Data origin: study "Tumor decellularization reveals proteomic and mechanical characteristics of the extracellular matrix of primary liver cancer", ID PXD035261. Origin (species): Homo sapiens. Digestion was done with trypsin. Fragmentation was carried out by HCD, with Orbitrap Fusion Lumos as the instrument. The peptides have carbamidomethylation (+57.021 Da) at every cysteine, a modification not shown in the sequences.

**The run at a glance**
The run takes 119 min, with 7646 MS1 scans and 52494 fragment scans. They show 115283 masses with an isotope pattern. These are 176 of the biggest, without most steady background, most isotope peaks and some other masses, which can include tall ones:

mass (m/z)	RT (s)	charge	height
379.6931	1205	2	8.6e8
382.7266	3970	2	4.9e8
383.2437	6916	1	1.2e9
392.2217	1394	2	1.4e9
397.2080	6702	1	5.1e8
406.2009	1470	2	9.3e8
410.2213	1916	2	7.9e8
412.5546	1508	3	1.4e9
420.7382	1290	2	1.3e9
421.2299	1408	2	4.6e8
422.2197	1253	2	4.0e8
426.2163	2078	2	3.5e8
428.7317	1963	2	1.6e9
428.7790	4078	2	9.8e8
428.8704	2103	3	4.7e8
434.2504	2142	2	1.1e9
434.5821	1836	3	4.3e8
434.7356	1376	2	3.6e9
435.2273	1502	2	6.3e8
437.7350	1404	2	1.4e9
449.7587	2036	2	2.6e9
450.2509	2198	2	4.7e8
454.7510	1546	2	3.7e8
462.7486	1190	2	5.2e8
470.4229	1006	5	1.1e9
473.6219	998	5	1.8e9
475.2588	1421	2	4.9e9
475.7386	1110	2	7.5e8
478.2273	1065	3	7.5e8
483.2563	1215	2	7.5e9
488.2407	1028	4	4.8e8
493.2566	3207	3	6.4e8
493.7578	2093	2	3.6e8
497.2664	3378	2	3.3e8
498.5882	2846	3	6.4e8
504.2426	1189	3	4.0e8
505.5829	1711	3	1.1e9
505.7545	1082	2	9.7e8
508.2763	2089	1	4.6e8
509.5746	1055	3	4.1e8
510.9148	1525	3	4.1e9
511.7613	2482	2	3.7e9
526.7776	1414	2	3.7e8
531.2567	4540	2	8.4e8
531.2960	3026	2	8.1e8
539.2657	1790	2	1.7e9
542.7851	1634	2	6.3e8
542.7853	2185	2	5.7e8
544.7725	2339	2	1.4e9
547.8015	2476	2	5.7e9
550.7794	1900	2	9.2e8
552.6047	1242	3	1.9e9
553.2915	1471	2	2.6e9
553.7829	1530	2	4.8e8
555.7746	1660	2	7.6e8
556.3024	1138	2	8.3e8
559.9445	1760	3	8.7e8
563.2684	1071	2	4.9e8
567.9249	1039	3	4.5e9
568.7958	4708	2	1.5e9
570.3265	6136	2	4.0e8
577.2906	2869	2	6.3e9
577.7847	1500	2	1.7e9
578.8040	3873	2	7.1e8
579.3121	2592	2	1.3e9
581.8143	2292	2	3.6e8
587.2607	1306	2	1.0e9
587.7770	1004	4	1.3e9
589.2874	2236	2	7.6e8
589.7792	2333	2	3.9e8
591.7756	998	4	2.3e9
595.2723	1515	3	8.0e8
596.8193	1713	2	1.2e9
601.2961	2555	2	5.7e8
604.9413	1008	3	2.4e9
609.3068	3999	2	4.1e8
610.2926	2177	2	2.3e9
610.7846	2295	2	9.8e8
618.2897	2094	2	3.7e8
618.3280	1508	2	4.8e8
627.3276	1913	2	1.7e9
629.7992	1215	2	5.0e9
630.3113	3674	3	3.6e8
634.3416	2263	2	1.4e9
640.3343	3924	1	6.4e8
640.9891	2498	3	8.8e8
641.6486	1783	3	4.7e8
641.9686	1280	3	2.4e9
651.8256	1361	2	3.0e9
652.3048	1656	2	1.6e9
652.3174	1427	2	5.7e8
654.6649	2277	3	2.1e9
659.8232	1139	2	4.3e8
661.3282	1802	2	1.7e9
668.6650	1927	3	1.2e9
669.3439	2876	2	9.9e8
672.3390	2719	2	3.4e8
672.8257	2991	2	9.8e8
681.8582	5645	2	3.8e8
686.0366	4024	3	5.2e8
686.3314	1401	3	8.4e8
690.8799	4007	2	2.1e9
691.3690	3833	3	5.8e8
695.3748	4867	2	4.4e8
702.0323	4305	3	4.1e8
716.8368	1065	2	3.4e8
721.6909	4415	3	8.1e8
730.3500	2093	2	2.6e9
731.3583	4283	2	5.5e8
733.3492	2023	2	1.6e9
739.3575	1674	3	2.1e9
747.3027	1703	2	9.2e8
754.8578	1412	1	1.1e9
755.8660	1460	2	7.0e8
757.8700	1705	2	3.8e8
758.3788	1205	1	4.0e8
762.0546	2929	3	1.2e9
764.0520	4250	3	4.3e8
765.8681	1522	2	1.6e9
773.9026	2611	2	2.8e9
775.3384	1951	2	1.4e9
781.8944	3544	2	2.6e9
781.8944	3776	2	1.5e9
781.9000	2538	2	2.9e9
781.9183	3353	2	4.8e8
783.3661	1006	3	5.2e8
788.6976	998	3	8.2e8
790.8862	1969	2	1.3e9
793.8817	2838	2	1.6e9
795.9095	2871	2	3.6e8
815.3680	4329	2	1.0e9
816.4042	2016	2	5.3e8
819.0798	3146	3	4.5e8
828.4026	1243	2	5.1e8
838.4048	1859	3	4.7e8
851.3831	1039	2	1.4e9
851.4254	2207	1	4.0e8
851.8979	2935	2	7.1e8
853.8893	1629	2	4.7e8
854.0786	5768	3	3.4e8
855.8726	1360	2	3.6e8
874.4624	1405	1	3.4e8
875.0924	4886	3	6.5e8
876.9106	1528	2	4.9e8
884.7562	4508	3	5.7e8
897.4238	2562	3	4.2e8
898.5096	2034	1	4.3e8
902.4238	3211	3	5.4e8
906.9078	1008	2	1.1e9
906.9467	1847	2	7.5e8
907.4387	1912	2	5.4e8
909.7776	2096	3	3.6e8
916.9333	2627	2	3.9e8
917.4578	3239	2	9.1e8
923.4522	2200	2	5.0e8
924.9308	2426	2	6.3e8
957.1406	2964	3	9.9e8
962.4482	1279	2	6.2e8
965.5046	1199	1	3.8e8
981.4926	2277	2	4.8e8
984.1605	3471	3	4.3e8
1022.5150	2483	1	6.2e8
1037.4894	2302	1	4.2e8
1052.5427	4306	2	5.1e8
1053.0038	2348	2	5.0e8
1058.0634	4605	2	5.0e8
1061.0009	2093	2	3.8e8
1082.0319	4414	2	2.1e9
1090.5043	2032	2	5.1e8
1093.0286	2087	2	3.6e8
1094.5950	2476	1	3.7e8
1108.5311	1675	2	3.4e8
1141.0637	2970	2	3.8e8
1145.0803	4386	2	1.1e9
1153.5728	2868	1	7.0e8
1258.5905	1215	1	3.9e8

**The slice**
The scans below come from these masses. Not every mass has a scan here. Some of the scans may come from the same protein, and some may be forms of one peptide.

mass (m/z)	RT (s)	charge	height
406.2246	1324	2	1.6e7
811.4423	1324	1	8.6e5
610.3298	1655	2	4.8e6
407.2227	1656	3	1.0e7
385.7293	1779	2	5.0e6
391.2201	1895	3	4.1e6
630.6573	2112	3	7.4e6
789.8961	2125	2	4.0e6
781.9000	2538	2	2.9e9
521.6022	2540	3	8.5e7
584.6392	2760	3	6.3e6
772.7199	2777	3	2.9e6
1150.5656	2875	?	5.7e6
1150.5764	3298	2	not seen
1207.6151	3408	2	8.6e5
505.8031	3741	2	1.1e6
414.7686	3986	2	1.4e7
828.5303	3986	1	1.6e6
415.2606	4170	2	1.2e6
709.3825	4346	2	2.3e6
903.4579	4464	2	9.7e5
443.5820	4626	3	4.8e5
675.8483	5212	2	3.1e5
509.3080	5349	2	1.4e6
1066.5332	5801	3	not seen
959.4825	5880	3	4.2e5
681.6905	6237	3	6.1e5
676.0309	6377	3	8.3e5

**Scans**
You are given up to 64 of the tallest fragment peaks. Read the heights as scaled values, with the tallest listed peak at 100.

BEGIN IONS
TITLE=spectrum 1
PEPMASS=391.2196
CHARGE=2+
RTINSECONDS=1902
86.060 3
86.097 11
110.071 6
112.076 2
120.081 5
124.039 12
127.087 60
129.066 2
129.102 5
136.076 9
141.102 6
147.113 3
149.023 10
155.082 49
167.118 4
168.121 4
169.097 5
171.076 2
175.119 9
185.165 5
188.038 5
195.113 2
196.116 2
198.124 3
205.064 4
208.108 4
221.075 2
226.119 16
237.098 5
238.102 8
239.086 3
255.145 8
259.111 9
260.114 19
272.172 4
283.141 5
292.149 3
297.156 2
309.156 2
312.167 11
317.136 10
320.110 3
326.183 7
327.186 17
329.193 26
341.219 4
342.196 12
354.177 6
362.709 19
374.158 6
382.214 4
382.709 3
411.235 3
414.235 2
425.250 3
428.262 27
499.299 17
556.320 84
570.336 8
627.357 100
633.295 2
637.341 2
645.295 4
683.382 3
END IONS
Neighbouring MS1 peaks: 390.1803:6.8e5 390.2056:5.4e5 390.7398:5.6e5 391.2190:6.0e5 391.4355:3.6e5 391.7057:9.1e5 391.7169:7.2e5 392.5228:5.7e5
First choice: GPAGAVGPR, confident
From: Collagen alpha-2(I) chain (COL1A2, P08123)
Identified fragments: 127.09 -> a2, 129.07 -> int AG, 141.10 -> int PA-CO, 155.08 -> b2, 169.10 -> int PA, 175.12 -> y1, 198.12 -> a3, 208.11 -> b3-H2O, 226.12 -> b3, 255.15 -> y2-NH3, 272.17 -> y2, 283.14 -> b4, 297.16 -> int PAGA, 312.17 -> y3-NH3, 326.18 -> a5, 329.19 -> y3, 354.18 -> b5, 362.71 -> y8++, 382.21 -> parent-H2O++, 382.71 -> parent-NH3++, 411.24 -> y4-NH3, 428.26 -> y4, 499.30 -> y5, 556.32 -> y6, 627.36 -> y7

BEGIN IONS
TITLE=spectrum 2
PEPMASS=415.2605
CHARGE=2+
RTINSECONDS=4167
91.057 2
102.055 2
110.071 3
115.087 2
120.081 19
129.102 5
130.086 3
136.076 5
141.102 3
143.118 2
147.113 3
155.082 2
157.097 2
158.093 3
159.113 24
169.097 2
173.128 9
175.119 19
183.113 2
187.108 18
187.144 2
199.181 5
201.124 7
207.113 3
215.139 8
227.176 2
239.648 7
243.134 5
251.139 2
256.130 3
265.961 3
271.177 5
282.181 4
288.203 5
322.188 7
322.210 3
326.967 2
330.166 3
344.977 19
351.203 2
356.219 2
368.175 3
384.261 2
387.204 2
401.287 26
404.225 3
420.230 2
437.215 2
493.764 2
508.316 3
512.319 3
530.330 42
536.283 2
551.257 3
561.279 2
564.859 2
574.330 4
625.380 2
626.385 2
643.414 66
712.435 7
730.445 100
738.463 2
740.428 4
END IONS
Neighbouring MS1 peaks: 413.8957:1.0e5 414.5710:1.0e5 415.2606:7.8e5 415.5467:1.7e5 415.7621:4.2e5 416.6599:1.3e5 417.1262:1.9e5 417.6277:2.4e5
First choice: VSLQ(deam)LLR, confident
From: Laminin subunit alpha-5 (LAMA5, O15230)
Identified fragments: 158.09 -> y1-NH3, 159.11 -> a2, 169.10 -> b2-H2O, 173.13 -> int SL-CO, 175.12 -> y1, 183.11 -> int SL-H2O, 187.11 -> b2, 199.18 -> int LL-CO, 201.12 -> int SL, 215.14 -> int LQ(deam)-CO, 227.18 -> int LL, 243.13 -> int LQ(deam), 271.18 -> y2-NH3, 282.18 -> b3-H2O, 288.20 -> y2, 322.21 -> y5++, 330.17 -> int SLQ(deam), 356.22 -> int LQ(deam)L, 384.26 -> y3-NH3, 401.29 -> y3, 512.32 -> y4-H2O, 530.33 -> y4, 626.39 -> y5-NH3, 643.41 -> y5, 712.44 -> y6-H2O, 730.45 -> y6

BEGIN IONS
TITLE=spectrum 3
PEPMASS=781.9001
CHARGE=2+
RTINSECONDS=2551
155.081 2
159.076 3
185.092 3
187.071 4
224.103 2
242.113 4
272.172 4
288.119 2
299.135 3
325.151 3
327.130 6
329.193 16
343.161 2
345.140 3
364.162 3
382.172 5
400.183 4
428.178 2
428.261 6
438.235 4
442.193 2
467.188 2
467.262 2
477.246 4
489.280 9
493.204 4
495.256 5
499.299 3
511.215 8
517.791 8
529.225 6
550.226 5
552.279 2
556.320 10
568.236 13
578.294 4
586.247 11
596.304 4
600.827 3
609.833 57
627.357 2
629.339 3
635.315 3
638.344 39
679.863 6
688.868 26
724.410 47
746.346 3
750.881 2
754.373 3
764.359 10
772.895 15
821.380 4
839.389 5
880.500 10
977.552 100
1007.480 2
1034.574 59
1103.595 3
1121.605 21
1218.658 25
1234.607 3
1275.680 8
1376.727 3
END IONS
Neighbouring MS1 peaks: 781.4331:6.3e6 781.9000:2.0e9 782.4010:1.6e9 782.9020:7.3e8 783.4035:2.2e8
Relative to scan 1, this peptide measures about 781.36 Da heavier. Shared peaks include that scan's y2, y3, y4, y5, y6 and y7. Shifted by that mass: scan 1's b3 to 1007.48 (b12 here).
First choice: GETGPSGPVGPAGAVGPR, confident
From: Collagen alpha-2(I) chain (COL1A2, P08123)
Identified fragments: 155.08 -> int GP, 159.08 -> a2, 185.09 -> int PS, 187.07 -> b2, 224.10 -> int GPS-H2O, 242.11 -> int GPS, 272.17 -> y2, 288.12 -> b3, 299.14 -> int GPSG, 327.13 -> b4-H2O, 329.19 -> y3, 343.16 -> int TGPS, 345.14 -> b4, 428.26 -> y4, 438.24 -> int PSGPV, 442.19 -> b5, 489.28 -> y11++, 495.26 -> int PSGPVG, 499.30 -> y5, 511.22 -> b6-H2O, 517.79 -> y12++, 529.23 -> b6, 556.32 -> y6, 568.24 -> b7-H2O, 586.25 -> b7, 600.83 -> y14-H2O++, 609.83 -> y14++, 627.36 -> y7, 629.34 -> y15-H2O++, 638.34 -> y15++, 679.86 -> y16-H2O++, 688.87 -> y16++, 724.41 -> y8, 764.36 -> b9-H2O, 772.90 -> parent-H2O++, 821.38 -> b10-H2O, 839.39 -> b10, 880.50 -> y10, 977.55 -> y11, 1007.48 -> b12, 1034.57 -> y12, 1103.60 -> y13-H2O, 1121.61 -> y13, 1218.66 -> y14, 1234.61 -> b15, 1275.68 -> y15, 1376.73 -> y16

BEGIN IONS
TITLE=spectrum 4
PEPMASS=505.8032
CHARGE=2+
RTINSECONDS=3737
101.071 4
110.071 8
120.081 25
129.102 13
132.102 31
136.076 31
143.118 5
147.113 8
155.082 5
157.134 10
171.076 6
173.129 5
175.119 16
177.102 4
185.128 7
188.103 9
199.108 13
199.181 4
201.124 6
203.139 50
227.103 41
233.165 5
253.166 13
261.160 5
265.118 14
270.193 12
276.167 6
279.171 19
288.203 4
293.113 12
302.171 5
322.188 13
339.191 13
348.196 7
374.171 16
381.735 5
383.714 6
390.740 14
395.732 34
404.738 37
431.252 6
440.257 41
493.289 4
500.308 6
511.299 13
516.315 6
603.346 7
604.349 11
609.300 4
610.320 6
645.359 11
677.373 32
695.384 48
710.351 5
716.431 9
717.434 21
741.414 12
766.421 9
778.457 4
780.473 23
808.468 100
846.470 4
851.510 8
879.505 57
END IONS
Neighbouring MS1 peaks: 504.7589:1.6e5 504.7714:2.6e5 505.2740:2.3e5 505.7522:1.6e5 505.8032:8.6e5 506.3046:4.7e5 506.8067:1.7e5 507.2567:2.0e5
First choice: LRPGSPSLAL, confident
From: Laminin subunit alpha-5 (LAMA5, O15230)
Identified fragments: 132.10 -> y1, 155.08 -> int PG, 173.13 -> int SL-CO, 185.13 -> y2-H2O, 201.12 -> int SL, 203.14 -> y2, 253.17 -> b2-NH3, 270.19 -> b2, 339.19 -> b7-H2O++, 348.20 -> b7++, 395.73 -> b8-H2O++, 404.74 -> b8++, 431.25 -> b9-H2O++, 440.26 -> b9++, 493.29 -> b5-H2O, 500.31 -> y5, 511.30 -> b5, 677.37 -> b7-H2O, 695.38 -> b7, 741.41 -> y8, 780.47 -> a8, 808.47 -> b8, 851.51 -> a9, 879.51 -> b9

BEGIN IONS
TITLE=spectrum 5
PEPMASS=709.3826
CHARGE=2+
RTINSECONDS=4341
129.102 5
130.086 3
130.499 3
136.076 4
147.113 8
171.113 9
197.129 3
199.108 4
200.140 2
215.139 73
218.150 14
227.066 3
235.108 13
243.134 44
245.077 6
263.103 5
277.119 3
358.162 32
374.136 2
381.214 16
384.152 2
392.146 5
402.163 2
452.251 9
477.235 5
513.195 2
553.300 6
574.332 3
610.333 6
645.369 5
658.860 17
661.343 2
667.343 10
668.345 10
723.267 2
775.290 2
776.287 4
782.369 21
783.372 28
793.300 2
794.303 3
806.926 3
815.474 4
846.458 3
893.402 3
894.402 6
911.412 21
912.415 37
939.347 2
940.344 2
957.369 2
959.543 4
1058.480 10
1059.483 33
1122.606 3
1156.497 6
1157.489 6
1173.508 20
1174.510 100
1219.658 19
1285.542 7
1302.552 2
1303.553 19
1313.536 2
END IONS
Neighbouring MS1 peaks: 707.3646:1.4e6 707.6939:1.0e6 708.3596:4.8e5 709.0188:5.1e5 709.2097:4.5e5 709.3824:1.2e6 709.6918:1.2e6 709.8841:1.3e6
First choice: TPPYLQ(deam)LQVTEK, possible; alternatively TPPYLQLQ(deam)VTEK, unlikely
From: Laminin subunit alpha-5 (LAMA5, O15230), if the peptide is right
Identified fragments for the leading candidate: 129.10 -> y1-H2O, 130.09 -> y1-NH3, 136.08 -> imm Y, 147.11 -> y1, 171.11 -> a2, 199.11 -> b2, 610.33 -> y10++, 658.86 -> y11++, 846.46 -> y7, 959.54 -> y8, 1122.61 -> y9, 1219.66 -> y10

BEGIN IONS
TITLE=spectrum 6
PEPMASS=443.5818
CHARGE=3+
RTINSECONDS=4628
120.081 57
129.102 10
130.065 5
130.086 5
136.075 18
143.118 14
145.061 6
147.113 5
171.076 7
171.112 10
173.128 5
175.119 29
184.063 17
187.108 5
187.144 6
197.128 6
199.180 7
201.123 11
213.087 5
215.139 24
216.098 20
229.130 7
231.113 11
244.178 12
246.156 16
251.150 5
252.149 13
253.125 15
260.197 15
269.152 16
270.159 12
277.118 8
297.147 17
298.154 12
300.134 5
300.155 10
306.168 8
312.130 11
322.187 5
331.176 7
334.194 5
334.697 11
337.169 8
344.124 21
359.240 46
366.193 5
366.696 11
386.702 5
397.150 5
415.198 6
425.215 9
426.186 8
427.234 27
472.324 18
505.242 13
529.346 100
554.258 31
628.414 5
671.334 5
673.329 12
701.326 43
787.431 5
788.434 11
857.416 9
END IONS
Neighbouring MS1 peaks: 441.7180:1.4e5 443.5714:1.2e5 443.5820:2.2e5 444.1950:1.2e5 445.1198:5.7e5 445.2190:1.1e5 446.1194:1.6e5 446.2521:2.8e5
First choice: SSHLEFVGILAR, confident
From: Laminin subunit alpha-5 (LAMA5, O15230)
Identified fragments: 120.08 -> imm F, 143.12 -> int GI-CO, 171.11 -> int GI, 175.12 -> y1, 229.13 -> y2-NH3, 246.16 -> y2, 251.15 -> int HL, 277.12 -> int EF, 312.13 -> b3, 359.24 -> y3, 425.22 -> b4, 472.32 -> y4, 529.35 -> y5, 554.26 -> b5, 628.41 -> y6, 673.33 -> a6, 701.33 -> b6, 857.42 -> b8

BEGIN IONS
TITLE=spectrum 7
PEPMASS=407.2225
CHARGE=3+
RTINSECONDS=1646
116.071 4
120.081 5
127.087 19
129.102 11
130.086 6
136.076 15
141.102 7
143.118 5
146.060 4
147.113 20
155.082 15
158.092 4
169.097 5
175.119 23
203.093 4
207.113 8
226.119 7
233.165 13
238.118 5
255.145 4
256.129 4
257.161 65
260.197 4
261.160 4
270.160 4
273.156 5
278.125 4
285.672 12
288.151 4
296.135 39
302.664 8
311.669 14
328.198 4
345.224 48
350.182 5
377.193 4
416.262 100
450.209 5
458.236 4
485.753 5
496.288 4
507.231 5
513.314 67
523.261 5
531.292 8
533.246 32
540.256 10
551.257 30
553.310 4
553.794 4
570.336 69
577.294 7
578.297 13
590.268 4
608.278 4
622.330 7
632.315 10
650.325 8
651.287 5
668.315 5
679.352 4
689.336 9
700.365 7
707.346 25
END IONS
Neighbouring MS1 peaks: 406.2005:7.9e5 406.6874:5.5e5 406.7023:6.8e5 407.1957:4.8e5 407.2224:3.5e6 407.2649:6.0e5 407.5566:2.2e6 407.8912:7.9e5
First choice: TGHPGTVGPAGIR, confident
From: Collagen alpha-2(I) chain (COL1A2, P08123)
Identified fragments: 127.09 -> int PG-CO, 141.10 -> int PA-CO, 155.08 -> int PG, 158.09 -> y1-NH3, 169.10 -> int PA, 175.12 -> y1, 226.12 -> int GPA, 238.12 -> int PGT-H2O, 256.13 -> int PGT, 257.16 -> y5++, 278.13 -> b3-H2O, 285.67 -> y6++, 296.14 -> b3, 328.20 -> y3-NH3, 345.22 -> y3, 416.26 -> y4, 450.21 -> b5, 496.29 -> y5-NH3, 513.31 -> y5, 523.26 -> a6, 531.29 -> y11++, 533.25 -> b6-H2O, 551.26 -> b6, 553.31 -> y6-NH3, 570.34 -> y6, 622.33 -> a7, 632.32 -> b7-H2O, 650.33 -> b7, 679.35 -> a8, 689.34 -> b8-H2O, 707.35 -> b8

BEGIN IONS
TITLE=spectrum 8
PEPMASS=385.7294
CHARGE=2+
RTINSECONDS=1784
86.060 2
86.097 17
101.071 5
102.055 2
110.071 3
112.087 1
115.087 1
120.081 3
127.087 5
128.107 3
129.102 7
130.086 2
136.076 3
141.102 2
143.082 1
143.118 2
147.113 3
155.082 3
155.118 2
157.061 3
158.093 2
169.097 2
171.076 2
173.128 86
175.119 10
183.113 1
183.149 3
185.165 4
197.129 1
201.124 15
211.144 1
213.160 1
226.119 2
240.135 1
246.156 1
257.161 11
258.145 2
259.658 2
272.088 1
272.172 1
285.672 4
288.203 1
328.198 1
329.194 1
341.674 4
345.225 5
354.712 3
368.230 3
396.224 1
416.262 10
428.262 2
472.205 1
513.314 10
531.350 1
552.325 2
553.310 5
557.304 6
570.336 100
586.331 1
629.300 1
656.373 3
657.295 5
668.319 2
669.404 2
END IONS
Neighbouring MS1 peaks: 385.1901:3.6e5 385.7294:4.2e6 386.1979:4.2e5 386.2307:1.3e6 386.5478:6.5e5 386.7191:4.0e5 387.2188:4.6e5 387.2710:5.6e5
Relative to scan 7, the neutral mass is about 449.20 Da lighter. Recurring here: that scan's y1, y3, y4, y5, y5++, y6 and y6++. Shifted by that mass: scan 7's b7 to 201.12 (b2 here), b8 to 258.15 (b3 here).
First choice: TVGPAGIR, confident
From: Collagen alpha-2(I) chain (COL1A2, P08123)
Identified fragments: 86.10 -> imm L/I, 112.09 -> imm R-NH3, 127.09 -> int GP-CO, 141.10 -> int PA-CO, 155.08 -> int GP, 158.09 -> y1-NH3, 169.10 -> int PA, 173.13 -> a2, 175.12 -> y1, 183.11 -> b2-H2O, 201.12 -> b2, 226.12 -> int GPA, 240.14 -> b3-H2O, 257.16 -> y5++, 258.15 -> b3, 285.67 -> y6++, 288.20 -> y2, 328.20 -> y3-NH3, 345.23 -> y3, 416.26 -> y4, 513.31 -> y5, 553.31 -> y6-NH3, 570.34 -> y6, 669.40 -> y7

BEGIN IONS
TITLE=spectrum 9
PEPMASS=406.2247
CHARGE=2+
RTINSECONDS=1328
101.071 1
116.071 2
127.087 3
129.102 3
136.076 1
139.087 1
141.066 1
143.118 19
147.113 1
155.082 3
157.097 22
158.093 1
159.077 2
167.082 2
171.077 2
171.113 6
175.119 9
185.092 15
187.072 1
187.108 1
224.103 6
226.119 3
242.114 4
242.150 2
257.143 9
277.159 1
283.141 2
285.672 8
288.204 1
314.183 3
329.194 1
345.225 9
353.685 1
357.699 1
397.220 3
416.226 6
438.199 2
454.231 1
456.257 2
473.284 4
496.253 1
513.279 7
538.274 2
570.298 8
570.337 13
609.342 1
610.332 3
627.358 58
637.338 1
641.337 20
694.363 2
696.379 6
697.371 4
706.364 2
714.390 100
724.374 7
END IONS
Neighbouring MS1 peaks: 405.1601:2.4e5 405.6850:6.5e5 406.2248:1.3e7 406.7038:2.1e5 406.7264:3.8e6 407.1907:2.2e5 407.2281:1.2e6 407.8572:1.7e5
First choice: PSGPQGIR, confident
From: Collagen alpha-2(I) chain (COL1A2, P08123)
Identified fragments: 101.07 -> imm Q, 127.09 -> int GP-CO, 143.12 -> int GI-CO, 155.08 -> int GP, 157.10 -> a2, 158.09 -> y1-NH3, 167.08 -> b2-H2O, 171.11 -> int GI, 175.12 -> y1, 185.09 -> b2, 224.10 -> b3-H2O, 226.12 -> int PQ, 242.11 -> b3, 277.16 -> y5-NH3++, 283.14 -> int GPQ, 285.67 -> y5++, 288.20 -> y2, 314.18 -> y6++, 345.23 -> y3, 357.70 -> y7++, 397.22 -> parent-H2O++, 456.26 -> y4-NH3, 473.28 -> y4, 570.34 -> y5, 610.33 -> y6-NH3, 627.36 -> y6, 696.38 -> y7-H2O, 714.39 -> y7

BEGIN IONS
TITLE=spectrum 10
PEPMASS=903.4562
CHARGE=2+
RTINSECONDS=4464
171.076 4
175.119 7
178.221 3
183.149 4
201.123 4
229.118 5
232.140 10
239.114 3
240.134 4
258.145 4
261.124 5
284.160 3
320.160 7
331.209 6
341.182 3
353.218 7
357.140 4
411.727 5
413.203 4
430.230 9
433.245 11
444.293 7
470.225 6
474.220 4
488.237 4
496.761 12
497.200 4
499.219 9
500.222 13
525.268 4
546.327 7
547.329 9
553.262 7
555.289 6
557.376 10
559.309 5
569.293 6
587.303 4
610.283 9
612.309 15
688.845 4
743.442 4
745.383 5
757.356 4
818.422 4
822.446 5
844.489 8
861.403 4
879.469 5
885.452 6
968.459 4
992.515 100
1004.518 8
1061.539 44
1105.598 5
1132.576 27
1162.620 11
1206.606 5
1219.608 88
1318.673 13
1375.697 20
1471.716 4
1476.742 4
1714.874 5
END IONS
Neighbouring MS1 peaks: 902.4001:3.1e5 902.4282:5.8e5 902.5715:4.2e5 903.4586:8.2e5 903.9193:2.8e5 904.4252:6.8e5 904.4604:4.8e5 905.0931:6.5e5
First choice: LN(deam)TTGVSAGCTADLLVGR, confident
From: Laminin subunit alpha-5 (LAMA5, O15230)
Identified fragments: 175.12 -> y1, 201.12 -> a2, 229.12 -> b2, 232.14 -> y2, 240.13 -> int TGV-H2O, 258.15 -> int TGV, 331.21 -> y3, 413.20 -> b4-H2O, 444.29 -> y4, 470.23 -> b5-H2O, 488.24 -> b5, 557.38 -> y5, 559.31 -> a6, 569.29 -> b6-H2O, 587.30 -> b6, 743.44 -> y7, 844.49 -> y8, 1004.52 -> y9, 1061.54 -> y10, 1132.58 -> y11, 1219.61 -> y12, 1318.67 -> y13, 1375.70 -> y14, 1476.74 -> y15

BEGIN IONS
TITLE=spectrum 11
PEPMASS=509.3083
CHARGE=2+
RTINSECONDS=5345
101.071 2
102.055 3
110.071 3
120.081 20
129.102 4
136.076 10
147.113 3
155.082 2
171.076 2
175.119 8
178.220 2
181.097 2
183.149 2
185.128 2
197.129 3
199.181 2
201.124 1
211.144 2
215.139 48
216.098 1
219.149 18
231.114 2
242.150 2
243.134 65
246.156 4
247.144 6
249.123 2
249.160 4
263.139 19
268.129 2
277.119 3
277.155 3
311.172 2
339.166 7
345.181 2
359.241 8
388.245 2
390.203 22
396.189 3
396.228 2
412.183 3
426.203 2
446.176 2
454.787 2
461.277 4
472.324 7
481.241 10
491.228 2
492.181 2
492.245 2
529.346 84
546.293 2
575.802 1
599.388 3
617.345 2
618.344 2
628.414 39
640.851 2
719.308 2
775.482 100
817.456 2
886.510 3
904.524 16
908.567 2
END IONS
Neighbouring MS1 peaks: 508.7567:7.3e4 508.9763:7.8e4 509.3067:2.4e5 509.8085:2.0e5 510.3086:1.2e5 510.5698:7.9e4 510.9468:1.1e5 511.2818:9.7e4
Relative to scan 6, this peptide measures about 311.12 Da lighter. Shared peaks include that scan's y1, y2, y3, y4, y5 and y6. Moved by the same mass: scan 6's b5 to 243.13 (b2 here), b6 to 390.20 (b3 here), b8 to 546.29 (b5 here).
First choice: LEFVGILAR, confident
From: Laminin subunit alpha-5 (LAMA5, O15230)
Identified fragments: 102.06 -> imm E, 120.08 -> imm F, 175.12 -> y1, 185.13 -> int LA, 215.14 -> a2, 219.15 -> int FV-CO, 243.13 -> b2, 246.16 -> y2, 247.14 -> int FV, 249.12 -> int EF-CO, 277.12 -> int EF, 359.24 -> y3, 388.25 -> y7++, 390.20 -> b3, 472.32 -> y4, 529.35 -> y5, 546.29 -> b5, 628.41 -> y6, 775.48 -> y7, 886.51 -> y8-H2O, 904.52 -> y8

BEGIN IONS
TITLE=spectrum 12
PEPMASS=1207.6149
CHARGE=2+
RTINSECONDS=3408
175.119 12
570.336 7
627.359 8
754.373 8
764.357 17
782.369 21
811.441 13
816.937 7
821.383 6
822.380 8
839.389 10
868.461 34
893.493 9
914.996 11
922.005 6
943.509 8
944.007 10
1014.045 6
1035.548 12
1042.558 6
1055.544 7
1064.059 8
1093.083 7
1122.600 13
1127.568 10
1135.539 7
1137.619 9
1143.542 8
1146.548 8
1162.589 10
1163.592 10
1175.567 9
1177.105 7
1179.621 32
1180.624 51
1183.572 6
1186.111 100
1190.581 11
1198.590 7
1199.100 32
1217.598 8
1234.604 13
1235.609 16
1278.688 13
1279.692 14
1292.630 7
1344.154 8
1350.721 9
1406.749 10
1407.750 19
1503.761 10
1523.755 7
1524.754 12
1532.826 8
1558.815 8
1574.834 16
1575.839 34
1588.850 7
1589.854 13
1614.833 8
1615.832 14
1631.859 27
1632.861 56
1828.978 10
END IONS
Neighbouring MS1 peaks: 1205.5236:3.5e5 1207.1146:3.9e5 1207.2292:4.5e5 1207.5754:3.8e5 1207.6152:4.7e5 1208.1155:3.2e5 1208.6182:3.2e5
First choice: GETGPSGPVGPAGAVGPRGPSGPQ(deam)GIR with an M+1 precursor, probable
From: Collagen alpha-2(I) chain (COL1A2, P08123)
Identified fragments: 175.12 -> y1, 754.37 -> a9, 764.36 -> b9-H2O, 782.37 -> b9, 821.38 -> b10-H2O, 822.38 -> b10-H2O isotope, 839.39 -> b10, 1122.60 -> y11, 1135.54 -> b14, 1162.59 -> y12-NH3, 1163.59 -> y12-NH3 isotope, 1179.62 -> y12, 1180.62 -> y12 isotope, 1198.59 -> parent-NH3++, 1199.10 -> parent-NH3++ isotope, 1234.60 -> b15, 1235.61 -> b15 isotope, 1278.69 -> y13, 1279.69 -> y13 isotope, 1406.75 -> y15, 1407.75 -> y15 isotope, 1574.83 -> y17, 1575.84 -> y17 isotope, 1614.83 -> y18-NH3, 1615.83 -> y18-NH3 isotope, 1631.86 -> y18, 1632.86 -> y18 isotope

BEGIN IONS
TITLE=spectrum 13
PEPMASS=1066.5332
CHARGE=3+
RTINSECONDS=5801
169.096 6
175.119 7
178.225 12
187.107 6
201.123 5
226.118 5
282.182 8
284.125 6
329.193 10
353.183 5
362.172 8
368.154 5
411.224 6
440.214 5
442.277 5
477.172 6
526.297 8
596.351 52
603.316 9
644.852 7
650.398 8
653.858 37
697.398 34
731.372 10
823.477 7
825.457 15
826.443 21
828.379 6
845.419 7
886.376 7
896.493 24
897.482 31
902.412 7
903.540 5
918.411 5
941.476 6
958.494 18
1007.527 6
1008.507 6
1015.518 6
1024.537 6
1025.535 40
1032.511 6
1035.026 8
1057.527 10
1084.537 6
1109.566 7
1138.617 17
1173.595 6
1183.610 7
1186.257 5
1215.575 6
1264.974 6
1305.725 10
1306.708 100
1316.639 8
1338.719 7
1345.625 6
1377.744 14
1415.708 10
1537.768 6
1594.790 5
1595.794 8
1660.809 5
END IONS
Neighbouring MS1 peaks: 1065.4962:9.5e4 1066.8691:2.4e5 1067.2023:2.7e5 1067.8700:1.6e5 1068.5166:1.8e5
First choice: VFDLQQNLGSVN(deam)VSTGCAPALQ(deam)AQTPGLGPR, possible; alternatively VFDLQQNLGSVN(deam)VSTGCAPALQAQ(deam)TPGLGPR, possible
From: Laminin subunit alpha-5 (LAMA5, O15230)
Identified fragments for the leading candidate: 169.10 -> int AP, 175.12 -> y1, 187.11 -> int SV, 282.18 -> int PAL, 329.19 -> y3, 362.17 -> b3, 411.22 -> int PALQ(deam), 442.28 -> y4, 596.35 -> y6, 603.32 -> b5, 644.85 -> y13-H2O++, 653.86 -> y13++, 697.40 -> y7, 731.37 -> b6, 825.46 -> y8, 828.38 -> b7-NH3, 845.42 -> b7, 896.49 -> y9, 941.48 -> y19++, 958.49 -> b8, 1007.53 -> y10-H2O, 1008.51 -> y10-NH3, 1015.52 -> b9, 1025.54 -> y10, 1084.54 -> b10-H2O, 1138.62 -> y11, 1183.61 -> b11-H2O, 1306.71 -> y13, 1316.64 -> b12, 1377.74 -> y14, 1415.71 -> b13, 1537.77 -> y15, 1594.79 -> y16, 1595.79 -> y16 isotope, 1660.81 -> b16

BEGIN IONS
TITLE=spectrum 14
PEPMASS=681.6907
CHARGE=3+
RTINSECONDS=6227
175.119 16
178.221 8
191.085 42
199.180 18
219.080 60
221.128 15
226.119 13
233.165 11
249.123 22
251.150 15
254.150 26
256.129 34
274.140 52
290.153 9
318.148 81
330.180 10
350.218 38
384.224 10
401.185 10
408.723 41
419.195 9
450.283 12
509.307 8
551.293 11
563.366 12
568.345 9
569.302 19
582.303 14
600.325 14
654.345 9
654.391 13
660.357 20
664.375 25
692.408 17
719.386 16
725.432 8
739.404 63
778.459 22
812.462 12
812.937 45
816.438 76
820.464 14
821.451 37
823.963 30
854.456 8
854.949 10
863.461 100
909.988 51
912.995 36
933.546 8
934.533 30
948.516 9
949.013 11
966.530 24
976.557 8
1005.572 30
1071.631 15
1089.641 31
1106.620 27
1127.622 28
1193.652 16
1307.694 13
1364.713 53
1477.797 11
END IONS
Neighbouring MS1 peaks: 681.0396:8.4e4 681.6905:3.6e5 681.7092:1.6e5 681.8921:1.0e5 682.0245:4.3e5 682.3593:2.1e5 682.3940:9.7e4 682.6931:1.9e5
First choice: M(ox)AVTFIGNSTAIQ(deam)ELFKR, confident
From: Tubulin beta chain (TUBB, P07437)
Identified fragments: 175.12 -> y1, 191.09 -> a2, 219.08 -> b2, 221.13 -> int TF-CO, 249.12 -> int TF, 254.15 -> b3-CH4SO, 290.15 -> a3, 318.15 -> b3, 401.19 -> b4-H2O, 419.20 -> b4, 450.28 -> y3, 563.37 -> y4, 654.35 -> y11++, 660.36 -> parent-CH4SO+++, 692.41 -> y5, 739.40 -> y13++, 812.94 -> y14++, 821.45 -> y6, 854.46 -> y15-H2O++, 854.95 -> y15-NH3++, 863.46 -> y15++, 913.00 -> y16++, 934.53 -> y7, 948.52 -> y17++, 949.01 -> y17++ isotope, 1005.57 -> y8, 1106.62 -> y9, 1193.65 -> y10, 1307.69 -> y11, 1364.71 -> y12, 1477.80 -> y13

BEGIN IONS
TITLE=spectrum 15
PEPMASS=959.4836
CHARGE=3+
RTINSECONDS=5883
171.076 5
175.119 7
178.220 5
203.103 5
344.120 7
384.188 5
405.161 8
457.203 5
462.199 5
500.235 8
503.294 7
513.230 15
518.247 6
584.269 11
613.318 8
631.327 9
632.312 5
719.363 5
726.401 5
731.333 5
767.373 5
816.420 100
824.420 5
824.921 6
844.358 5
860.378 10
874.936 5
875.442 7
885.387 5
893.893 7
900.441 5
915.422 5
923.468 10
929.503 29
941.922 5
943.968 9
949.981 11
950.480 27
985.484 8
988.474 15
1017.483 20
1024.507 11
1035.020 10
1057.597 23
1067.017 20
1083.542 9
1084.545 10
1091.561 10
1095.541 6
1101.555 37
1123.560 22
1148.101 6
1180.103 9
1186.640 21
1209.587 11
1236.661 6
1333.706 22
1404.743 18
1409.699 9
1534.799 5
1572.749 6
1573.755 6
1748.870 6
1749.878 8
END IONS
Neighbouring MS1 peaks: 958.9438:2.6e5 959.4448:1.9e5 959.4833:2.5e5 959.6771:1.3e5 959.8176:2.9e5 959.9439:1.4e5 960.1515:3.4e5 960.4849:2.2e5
First choice: TTSDLLLVM(ox)SNLYSLNAGSLTM(ox)SEKR, confident
From: UTP--glucose-1-phosphate uridylyltransferase (UGP2, Q16851)
Identified fragments: 175.12 -> y1, 203.10 -> b2, 384.19 -> y6++, 405.16 -> b4, 462.20 -> int M(ox)SNL, 500.24 -> b5-H2O, 518.25 -> b5, 613.32 -> b6-H2O, 631.33 -> b6, 726.40 -> b7-H2O, 767.37 -> y6, 900.44 -> y16++, 943.97 -> y17++, 985.48 -> y18-CH4SO++, 1017.48 -> y18++, 1024.51 -> y9, 1035.02 -> y19-CH4SO++, 1067.02 -> y19++, 1091.56 -> y20-CH4SO++, 1095.54 -> y10, 1123.56 -> y20++, 1148.10 -> y21-CH4SO++, 1180.10 -> y21++, 1209.59 -> y11, 1409.70 -> y13, 1572.75 -> y14, 1573.76 -> y14 isotope

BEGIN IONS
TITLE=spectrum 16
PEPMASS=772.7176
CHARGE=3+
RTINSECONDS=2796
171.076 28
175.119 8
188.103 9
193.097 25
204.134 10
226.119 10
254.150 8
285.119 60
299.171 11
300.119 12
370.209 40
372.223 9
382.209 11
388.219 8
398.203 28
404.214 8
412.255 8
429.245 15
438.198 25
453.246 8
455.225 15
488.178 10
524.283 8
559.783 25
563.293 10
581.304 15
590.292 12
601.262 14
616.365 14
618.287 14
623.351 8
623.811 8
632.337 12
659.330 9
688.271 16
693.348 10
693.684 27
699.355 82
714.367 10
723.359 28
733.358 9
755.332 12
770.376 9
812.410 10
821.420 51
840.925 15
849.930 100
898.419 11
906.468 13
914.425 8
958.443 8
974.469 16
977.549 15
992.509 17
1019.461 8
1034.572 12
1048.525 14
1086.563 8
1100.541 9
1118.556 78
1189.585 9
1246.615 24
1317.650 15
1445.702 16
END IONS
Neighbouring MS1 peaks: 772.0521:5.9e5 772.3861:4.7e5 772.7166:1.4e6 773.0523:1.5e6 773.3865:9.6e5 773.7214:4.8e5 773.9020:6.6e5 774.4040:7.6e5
First choice: GYP(ox)GNIGPVGAAGAP(ox)GP(ox)HGP(ox)VGPAGK, unlikely
From: Collagen alpha-2(I) chain (COL1A2, P08123), if the peptide is right
Identified fragments: 171.08 -> int P(ox)G, 193.10 -> a2, 204.13 -> y2, 226.12 -> int GPA, 254.15 -> int GPV, 285.12 -> int P(ox)GN, 299.17 -> int VGAA, 372.22 -> y4, 382.21 -> int NIGP, 398.20 -> int P(ox)GNI, 429.25 -> y5, 453.25 -> int PVGAAG, 455.23 -> int P(ox)GNIG, 488.18 -> b5-NH3, 559.78 -> y12++, 590.29 -> a6, 601.26 -> b6-NH3, 618.29 -> b6, 623.81 -> y14++, 659.33 -> y15++, 699.36 -> y24+++, 723.36 -> y17++, 755.33 -> b8-NH3, 821.42 -> y19++, 849.93 -> y20++, 906.47 -> y21++, 1048.53 -> y24++, 1118.56 -> y12, 1189.59 -> y13, 1246.62 -> y14, 1317.65 -> y15, 1445.70 -> y17

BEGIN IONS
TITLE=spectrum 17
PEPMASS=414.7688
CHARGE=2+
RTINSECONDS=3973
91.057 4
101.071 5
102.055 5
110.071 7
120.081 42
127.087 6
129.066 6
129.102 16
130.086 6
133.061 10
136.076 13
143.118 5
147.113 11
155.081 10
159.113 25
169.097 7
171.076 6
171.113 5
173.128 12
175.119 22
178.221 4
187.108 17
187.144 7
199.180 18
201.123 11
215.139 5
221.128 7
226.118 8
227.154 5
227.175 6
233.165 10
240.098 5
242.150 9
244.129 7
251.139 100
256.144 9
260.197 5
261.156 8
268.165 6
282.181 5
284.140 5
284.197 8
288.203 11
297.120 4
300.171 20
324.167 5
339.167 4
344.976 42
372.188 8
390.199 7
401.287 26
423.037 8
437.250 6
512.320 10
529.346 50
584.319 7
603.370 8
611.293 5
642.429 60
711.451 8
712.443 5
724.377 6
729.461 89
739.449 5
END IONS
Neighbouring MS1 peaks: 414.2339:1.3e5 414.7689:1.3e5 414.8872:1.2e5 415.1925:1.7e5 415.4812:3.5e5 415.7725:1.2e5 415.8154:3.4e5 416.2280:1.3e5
Against scan 2, this peptide measures about 0.98 Da lighter. Shared peaks include that scan's b2, y1, y2 and y3. Moved by the same mass: scan 2's y4 to 529.35, y5 to 642.43, y6 to 729.46.
First choice: VSLQLLR, confident
From: Laminin subunit alpha-5 (LAMA5, O15230)
Identified fragments: 101.07 -> imm Q, 159.11 -> a2, 169.10 -> b2-H2O, 175.12 -> y1, 187.11 -> b2, 282.18 -> b3-H2O, 288.20 -> y2, 401.29 -> y3, 512.32 -> y4-NH3, 529.35 -> y4, 642.43 -> y5, 711.45 -> y6-H2O, 729.46 -> y6

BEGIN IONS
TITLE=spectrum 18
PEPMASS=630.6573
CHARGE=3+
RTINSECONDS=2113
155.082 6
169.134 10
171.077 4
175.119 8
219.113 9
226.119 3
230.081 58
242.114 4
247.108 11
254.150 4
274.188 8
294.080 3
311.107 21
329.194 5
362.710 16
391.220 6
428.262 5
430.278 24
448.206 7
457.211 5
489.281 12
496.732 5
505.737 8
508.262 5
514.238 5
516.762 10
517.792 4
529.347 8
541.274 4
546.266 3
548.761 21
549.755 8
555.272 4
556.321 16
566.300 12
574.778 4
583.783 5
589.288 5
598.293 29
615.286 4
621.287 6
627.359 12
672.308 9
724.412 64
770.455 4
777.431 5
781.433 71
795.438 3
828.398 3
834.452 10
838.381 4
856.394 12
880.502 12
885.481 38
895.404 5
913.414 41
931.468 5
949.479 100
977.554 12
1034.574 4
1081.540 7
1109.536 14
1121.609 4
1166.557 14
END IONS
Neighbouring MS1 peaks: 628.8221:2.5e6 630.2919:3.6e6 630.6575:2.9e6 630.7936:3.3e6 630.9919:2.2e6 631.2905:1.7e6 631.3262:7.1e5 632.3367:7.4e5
Against scan 3, this peptide measures about 327.16 Da heavier. The peaks in common include that scan's y7, y8, y10, y11, y11++, y12, y12++ and y13. Moved by the same mass: scan 3's b2 to 514.24 (b5 here), b3 to 615.29 (b6 here), b4 to 672.31 (b7 here), b6 to 856.39 (b9 here), b7 to 913.41 (b10 here).
First choice: GNRGETGPSGPVGPAGAVGPR, confident
From: Collagen alpha-2(I) chain (COL1A2, P08123)
Identified fragments: 155.08 -> int GP, 175.12 -> y1, 226.12 -> int GPA, 242.11 -> int GPS, 254.15 -> int GPV, 329.19 -> y3, 362.71 -> y8++, 391.22 -> y9++, 428.26 -> y4, 448.21 -> b10-H2O++, 457.21 -> b10++, 489.28 -> y11++, 496.73 -> b11-H2O++, 505.74 -> b11++, 514.24 -> b5, 517.79 -> y12++, 546.27 -> b12-H2O++, 555.27 -> b12++, 556.32 -> y6, 574.78 -> b13-H2O++, 583.78 -> b13++, 615.29 -> b6, 627.36 -> y7, 672.31 -> b7, 724.41 -> y8, 781.43 -> y9, 828.40 -> a9, 838.38 -> b9-H2O, 856.39 -> b9, 880.50 -> y10, 895.40 -> b10-H2O, 913.41 -> b10, 977.55 -> y11, 1034.57 -> y12, 1081.54 -> a12, 1109.54 -> b12, 1121.61 -> y13, 1166.56 -> b13

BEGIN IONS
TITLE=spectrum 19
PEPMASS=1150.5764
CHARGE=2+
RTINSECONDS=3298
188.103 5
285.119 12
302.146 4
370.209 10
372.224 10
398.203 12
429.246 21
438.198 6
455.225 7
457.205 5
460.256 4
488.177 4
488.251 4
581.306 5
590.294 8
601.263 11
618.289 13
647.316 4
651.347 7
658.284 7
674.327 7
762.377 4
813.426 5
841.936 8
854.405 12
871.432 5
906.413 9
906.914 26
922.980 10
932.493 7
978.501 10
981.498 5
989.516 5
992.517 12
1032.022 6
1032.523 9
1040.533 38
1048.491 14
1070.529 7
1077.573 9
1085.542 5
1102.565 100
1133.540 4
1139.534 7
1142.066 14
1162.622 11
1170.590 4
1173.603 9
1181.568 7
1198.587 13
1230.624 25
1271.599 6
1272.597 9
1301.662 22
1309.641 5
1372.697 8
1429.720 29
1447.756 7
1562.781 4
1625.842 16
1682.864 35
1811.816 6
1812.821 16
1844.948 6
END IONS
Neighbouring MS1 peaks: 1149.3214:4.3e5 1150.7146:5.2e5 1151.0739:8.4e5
First choice: GYP(ox)GNIGPVGAAGAP(ox)GP(ox)HGPVGPAGK, unlikely; alternatively GYP(ox)GNIGPVGAAGAP(ox)GPHGP(ox)VGPAGK, unlikely
From: Collagen alpha-2(I) chain (COL1A2, P08123), if the peptide is right
Identified fragments for the leading candidate: 285.12 -> int P(ox)GN, 372.22 -> y4, 398.20 -> int P(ox)GNI, 429.25 -> y5, 455.23 -> int P(ox)GNIG, 488.18 -> b5-NH3, 590.29 -> a6, 601.26 -> b6-NH3, 618.29 -> b6, 658.28 -> b7-NH3, 813.43 -> y19++, 841.94 -> y20++, 854.41 -> b9-NH3, 871.43 -> b9, 932.49 -> y10, 989.52 -> y11, 1032.02 -> y24-NH3++, 1032.52 -> y24-NH3++ isotope, 1040.53 -> y24++, 1070.53 -> b12, 1085.54 -> y12-NH3, 1102.57 -> y12, 1142.07 -> parent-NH3++, 1170.59 -> a14, 1173.60 -> y13, 1181.57 -> b14-NH3, 1198.59 -> b14, 1230.62 -> y14, 1301.66 -> y15, 1372.70 -> y16, 1429.72 -> y17, 1625.84 -> y19, 1682.86 -> y20

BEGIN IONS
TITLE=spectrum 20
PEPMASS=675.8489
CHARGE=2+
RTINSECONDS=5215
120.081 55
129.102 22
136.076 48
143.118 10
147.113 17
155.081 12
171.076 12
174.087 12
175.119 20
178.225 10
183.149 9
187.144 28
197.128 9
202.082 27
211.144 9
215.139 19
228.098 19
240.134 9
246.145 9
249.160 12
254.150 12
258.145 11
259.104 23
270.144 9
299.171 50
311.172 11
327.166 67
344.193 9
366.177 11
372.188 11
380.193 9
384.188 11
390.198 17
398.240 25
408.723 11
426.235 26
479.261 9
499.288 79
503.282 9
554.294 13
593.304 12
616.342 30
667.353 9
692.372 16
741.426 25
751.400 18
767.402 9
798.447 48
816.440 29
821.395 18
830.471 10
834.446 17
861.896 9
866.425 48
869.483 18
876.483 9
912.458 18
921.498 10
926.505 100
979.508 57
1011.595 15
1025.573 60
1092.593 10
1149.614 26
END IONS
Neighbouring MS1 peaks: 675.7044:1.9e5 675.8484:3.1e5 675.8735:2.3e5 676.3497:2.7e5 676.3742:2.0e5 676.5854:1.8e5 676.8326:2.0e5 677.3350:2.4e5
First choice: NSGLLDTFIGEGK, confident
From: UTP--glucose-1-phosphate uridylyltransferase (UGP2, Q16851)
Identified fragments: 120.08 -> imm F, 129.10 -> y1-H2O, 147.11 -> y1, 174.09 -> a2, 202.08 -> b2, 240.13 -> int SGL-H2O, 258.15 -> int SGL, 259.10 -> b3, 344.19 -> a4, 372.19 -> b4, 390.20 -> y4, 503.28 -> y5, 751.40 -> y7, 866.43 -> y8, 979.51 -> y9, 1092.59 -> y10, 1149.61 -> y11

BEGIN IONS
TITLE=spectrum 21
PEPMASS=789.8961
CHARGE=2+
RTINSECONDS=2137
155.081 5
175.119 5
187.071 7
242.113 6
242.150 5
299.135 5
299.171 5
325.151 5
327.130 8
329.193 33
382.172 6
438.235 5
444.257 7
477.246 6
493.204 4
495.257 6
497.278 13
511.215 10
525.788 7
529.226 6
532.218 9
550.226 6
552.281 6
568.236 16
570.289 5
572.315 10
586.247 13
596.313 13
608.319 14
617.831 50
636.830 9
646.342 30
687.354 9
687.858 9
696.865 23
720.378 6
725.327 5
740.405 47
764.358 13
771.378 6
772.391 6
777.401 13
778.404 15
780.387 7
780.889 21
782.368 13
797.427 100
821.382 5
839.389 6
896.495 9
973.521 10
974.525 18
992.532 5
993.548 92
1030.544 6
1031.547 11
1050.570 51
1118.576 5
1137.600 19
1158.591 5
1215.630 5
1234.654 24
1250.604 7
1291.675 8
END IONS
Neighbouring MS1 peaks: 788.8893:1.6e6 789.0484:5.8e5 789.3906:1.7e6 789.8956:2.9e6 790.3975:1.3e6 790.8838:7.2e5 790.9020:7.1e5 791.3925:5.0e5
First choice: unknown

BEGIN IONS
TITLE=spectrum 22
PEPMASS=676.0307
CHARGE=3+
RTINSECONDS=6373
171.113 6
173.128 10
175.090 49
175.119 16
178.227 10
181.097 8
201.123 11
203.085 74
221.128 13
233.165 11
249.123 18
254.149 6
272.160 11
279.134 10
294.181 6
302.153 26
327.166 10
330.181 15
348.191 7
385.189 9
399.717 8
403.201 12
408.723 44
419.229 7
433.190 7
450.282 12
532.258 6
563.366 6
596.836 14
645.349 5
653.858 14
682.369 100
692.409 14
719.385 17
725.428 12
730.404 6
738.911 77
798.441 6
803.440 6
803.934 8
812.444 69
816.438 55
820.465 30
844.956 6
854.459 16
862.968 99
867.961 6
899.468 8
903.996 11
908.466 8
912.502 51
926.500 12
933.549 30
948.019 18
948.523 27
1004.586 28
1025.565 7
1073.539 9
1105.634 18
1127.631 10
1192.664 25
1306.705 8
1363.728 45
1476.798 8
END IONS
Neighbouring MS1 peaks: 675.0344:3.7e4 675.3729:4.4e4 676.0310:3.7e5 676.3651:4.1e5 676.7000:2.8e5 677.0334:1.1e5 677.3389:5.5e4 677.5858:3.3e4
Against scan 14, this peptide measures about 16.98 Da lighter. Shared peaks include that scan's y1, y3, y4 and y5.
First choice: MAVTFIGNSTAIQELFKR, confident
From: Tubulin beta chain (TUBB, P07437)
Identified fragments: 171.11 -> int AV, 173.13 -> int VT-CO, 175.09 -> a2, 175.12 -> y1, 201.12 -> int VT, 203.09 -> b2, 221.13 -> int TF-CO, 249.12 -> int TF, 254.15 -> int AVT-H2O, 272.16 -> int AVT, 302.15 -> b3, 330.18 -> int VTF-H2O, 348.19 -> int VTF, 385.19 -> b4-H2O, 403.20 -> b4, 419.23 -> int AVTF, 450.28 -> y3, 532.26 -> b5-H2O, 563.37 -> y4, 596.84 -> y10++, 653.86 -> y11++, 682.37 -> y12++, 692.41 -> y5, 730.40 -> y13-NH3++, 738.91 -> y13++, 803.44 -> y6-NH3, 803.93 -> y14-NH3++, 812.44 -> y14++, 820.47 -> y6, 854.46 -> y15-NH3++, 862.97 -> y15++, 904.00 -> y16-NH3++, 912.50 -> y16++, 933.55 -> y7, 948.02 -> y17++, 948.52 -> y17++ isotope, 1004.59 -> y8, 1105.63 -> y9, 1192.66 -> y10, 1306.71 -> y11, 1363.73 -> y12

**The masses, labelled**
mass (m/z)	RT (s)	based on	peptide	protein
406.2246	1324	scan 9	PSGPQGIR	COL1A2
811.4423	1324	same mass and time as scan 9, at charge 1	PSGPQGIR	COL1A2
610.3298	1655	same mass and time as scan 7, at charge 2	TGHPGTVGPAGIR	COL1A2
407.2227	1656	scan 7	TGHPGTVGPAGIR	COL1A2
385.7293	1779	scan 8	TVGPAGIR	COL1A2
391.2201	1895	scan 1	GPAGAVGPR	COL1A2
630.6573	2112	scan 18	GNRGETGPSGPVGPAGAVGPR	COL1A2
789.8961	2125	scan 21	unassigned	-
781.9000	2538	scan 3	GETGPSGPVGPAGAVGPR	COL1A2
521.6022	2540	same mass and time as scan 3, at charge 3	GETGPSGPVGPAGAVGPR	COL1A2
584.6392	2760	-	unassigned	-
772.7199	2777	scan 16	GYP(ox)GNIGPVGAAGAP(ox)GP(ox)HGP(ox)VGPAGK (only a guess)	COL1A2, if the peptide is right
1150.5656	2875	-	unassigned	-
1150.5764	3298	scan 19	GYP(ox)GNIGPVGAAGAP(ox)GP(ox)HGPVGPAGK (only a guess)	COL1A2, if the peptide is right
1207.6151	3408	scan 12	GETGPSGPVGPAGAVGPRGPSGPQ(deam)GIR with an M+1 precursor	COL1A2
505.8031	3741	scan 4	LRPGSPSLAL	LAMA5
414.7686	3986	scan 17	VSLQLLR	LAMA5
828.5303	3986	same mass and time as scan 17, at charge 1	VSLQLLR	LAMA5
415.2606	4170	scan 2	VSLQ(deam)LLR	LAMA5
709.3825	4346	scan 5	TPPYLQ(deam)LQVTEK (uncertain)	LAMA5, if the peptide is right
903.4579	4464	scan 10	LN(deam)TTGVSAGCTADLLVGR	LAMA5
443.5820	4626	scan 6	SSHLEFVGILAR	LAMA5
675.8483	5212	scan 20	NSGLLDTFIGEGK	UGP2
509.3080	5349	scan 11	LEFVGILAR	LAMA5
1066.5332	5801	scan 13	VFDLQQNLGSVN(deam)VSTGCAPALQ(deam)AQTPGLGPR (site uncertain)	LAMA5
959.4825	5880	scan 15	TTSDLLLVM(ox)SNLYSLNAGSLTM(ox)SEKR	UGP2
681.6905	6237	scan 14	M(ox)AVTFIGNSTAIQ(deam)ELFKR	TUBB
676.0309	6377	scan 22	MAVTFIGNSTAIQELFKR	TUBB

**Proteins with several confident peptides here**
- Scans 1, 3, 7, 8, 9, 12 and 18: 7 peptides of Collagen alpha-2(I) chain (COL1A2, P08123). These scans cover residues 976-1005 and 1068-1080 of its 1366 residues. Scans 16 and 19 may belong here too.
- Scans 2, 4, 6, 10, 11, 13 and 17: 6 peptides of Laminin subunit alpha-5 (LAMA5, O15230). These scans cover residues 3106-3123, 3181-3187, 3276-3306, 3348-3359 and 3385-3394 of its 3695 residues. Scan 5 may belong here too.
- Scans 15 and 20: 2 peptides of UTP--glucose-1-phosphate uridylyltransferase (UGP2, Q16851). These scans cover residues 232-244 and 397-422 of its 508 residues.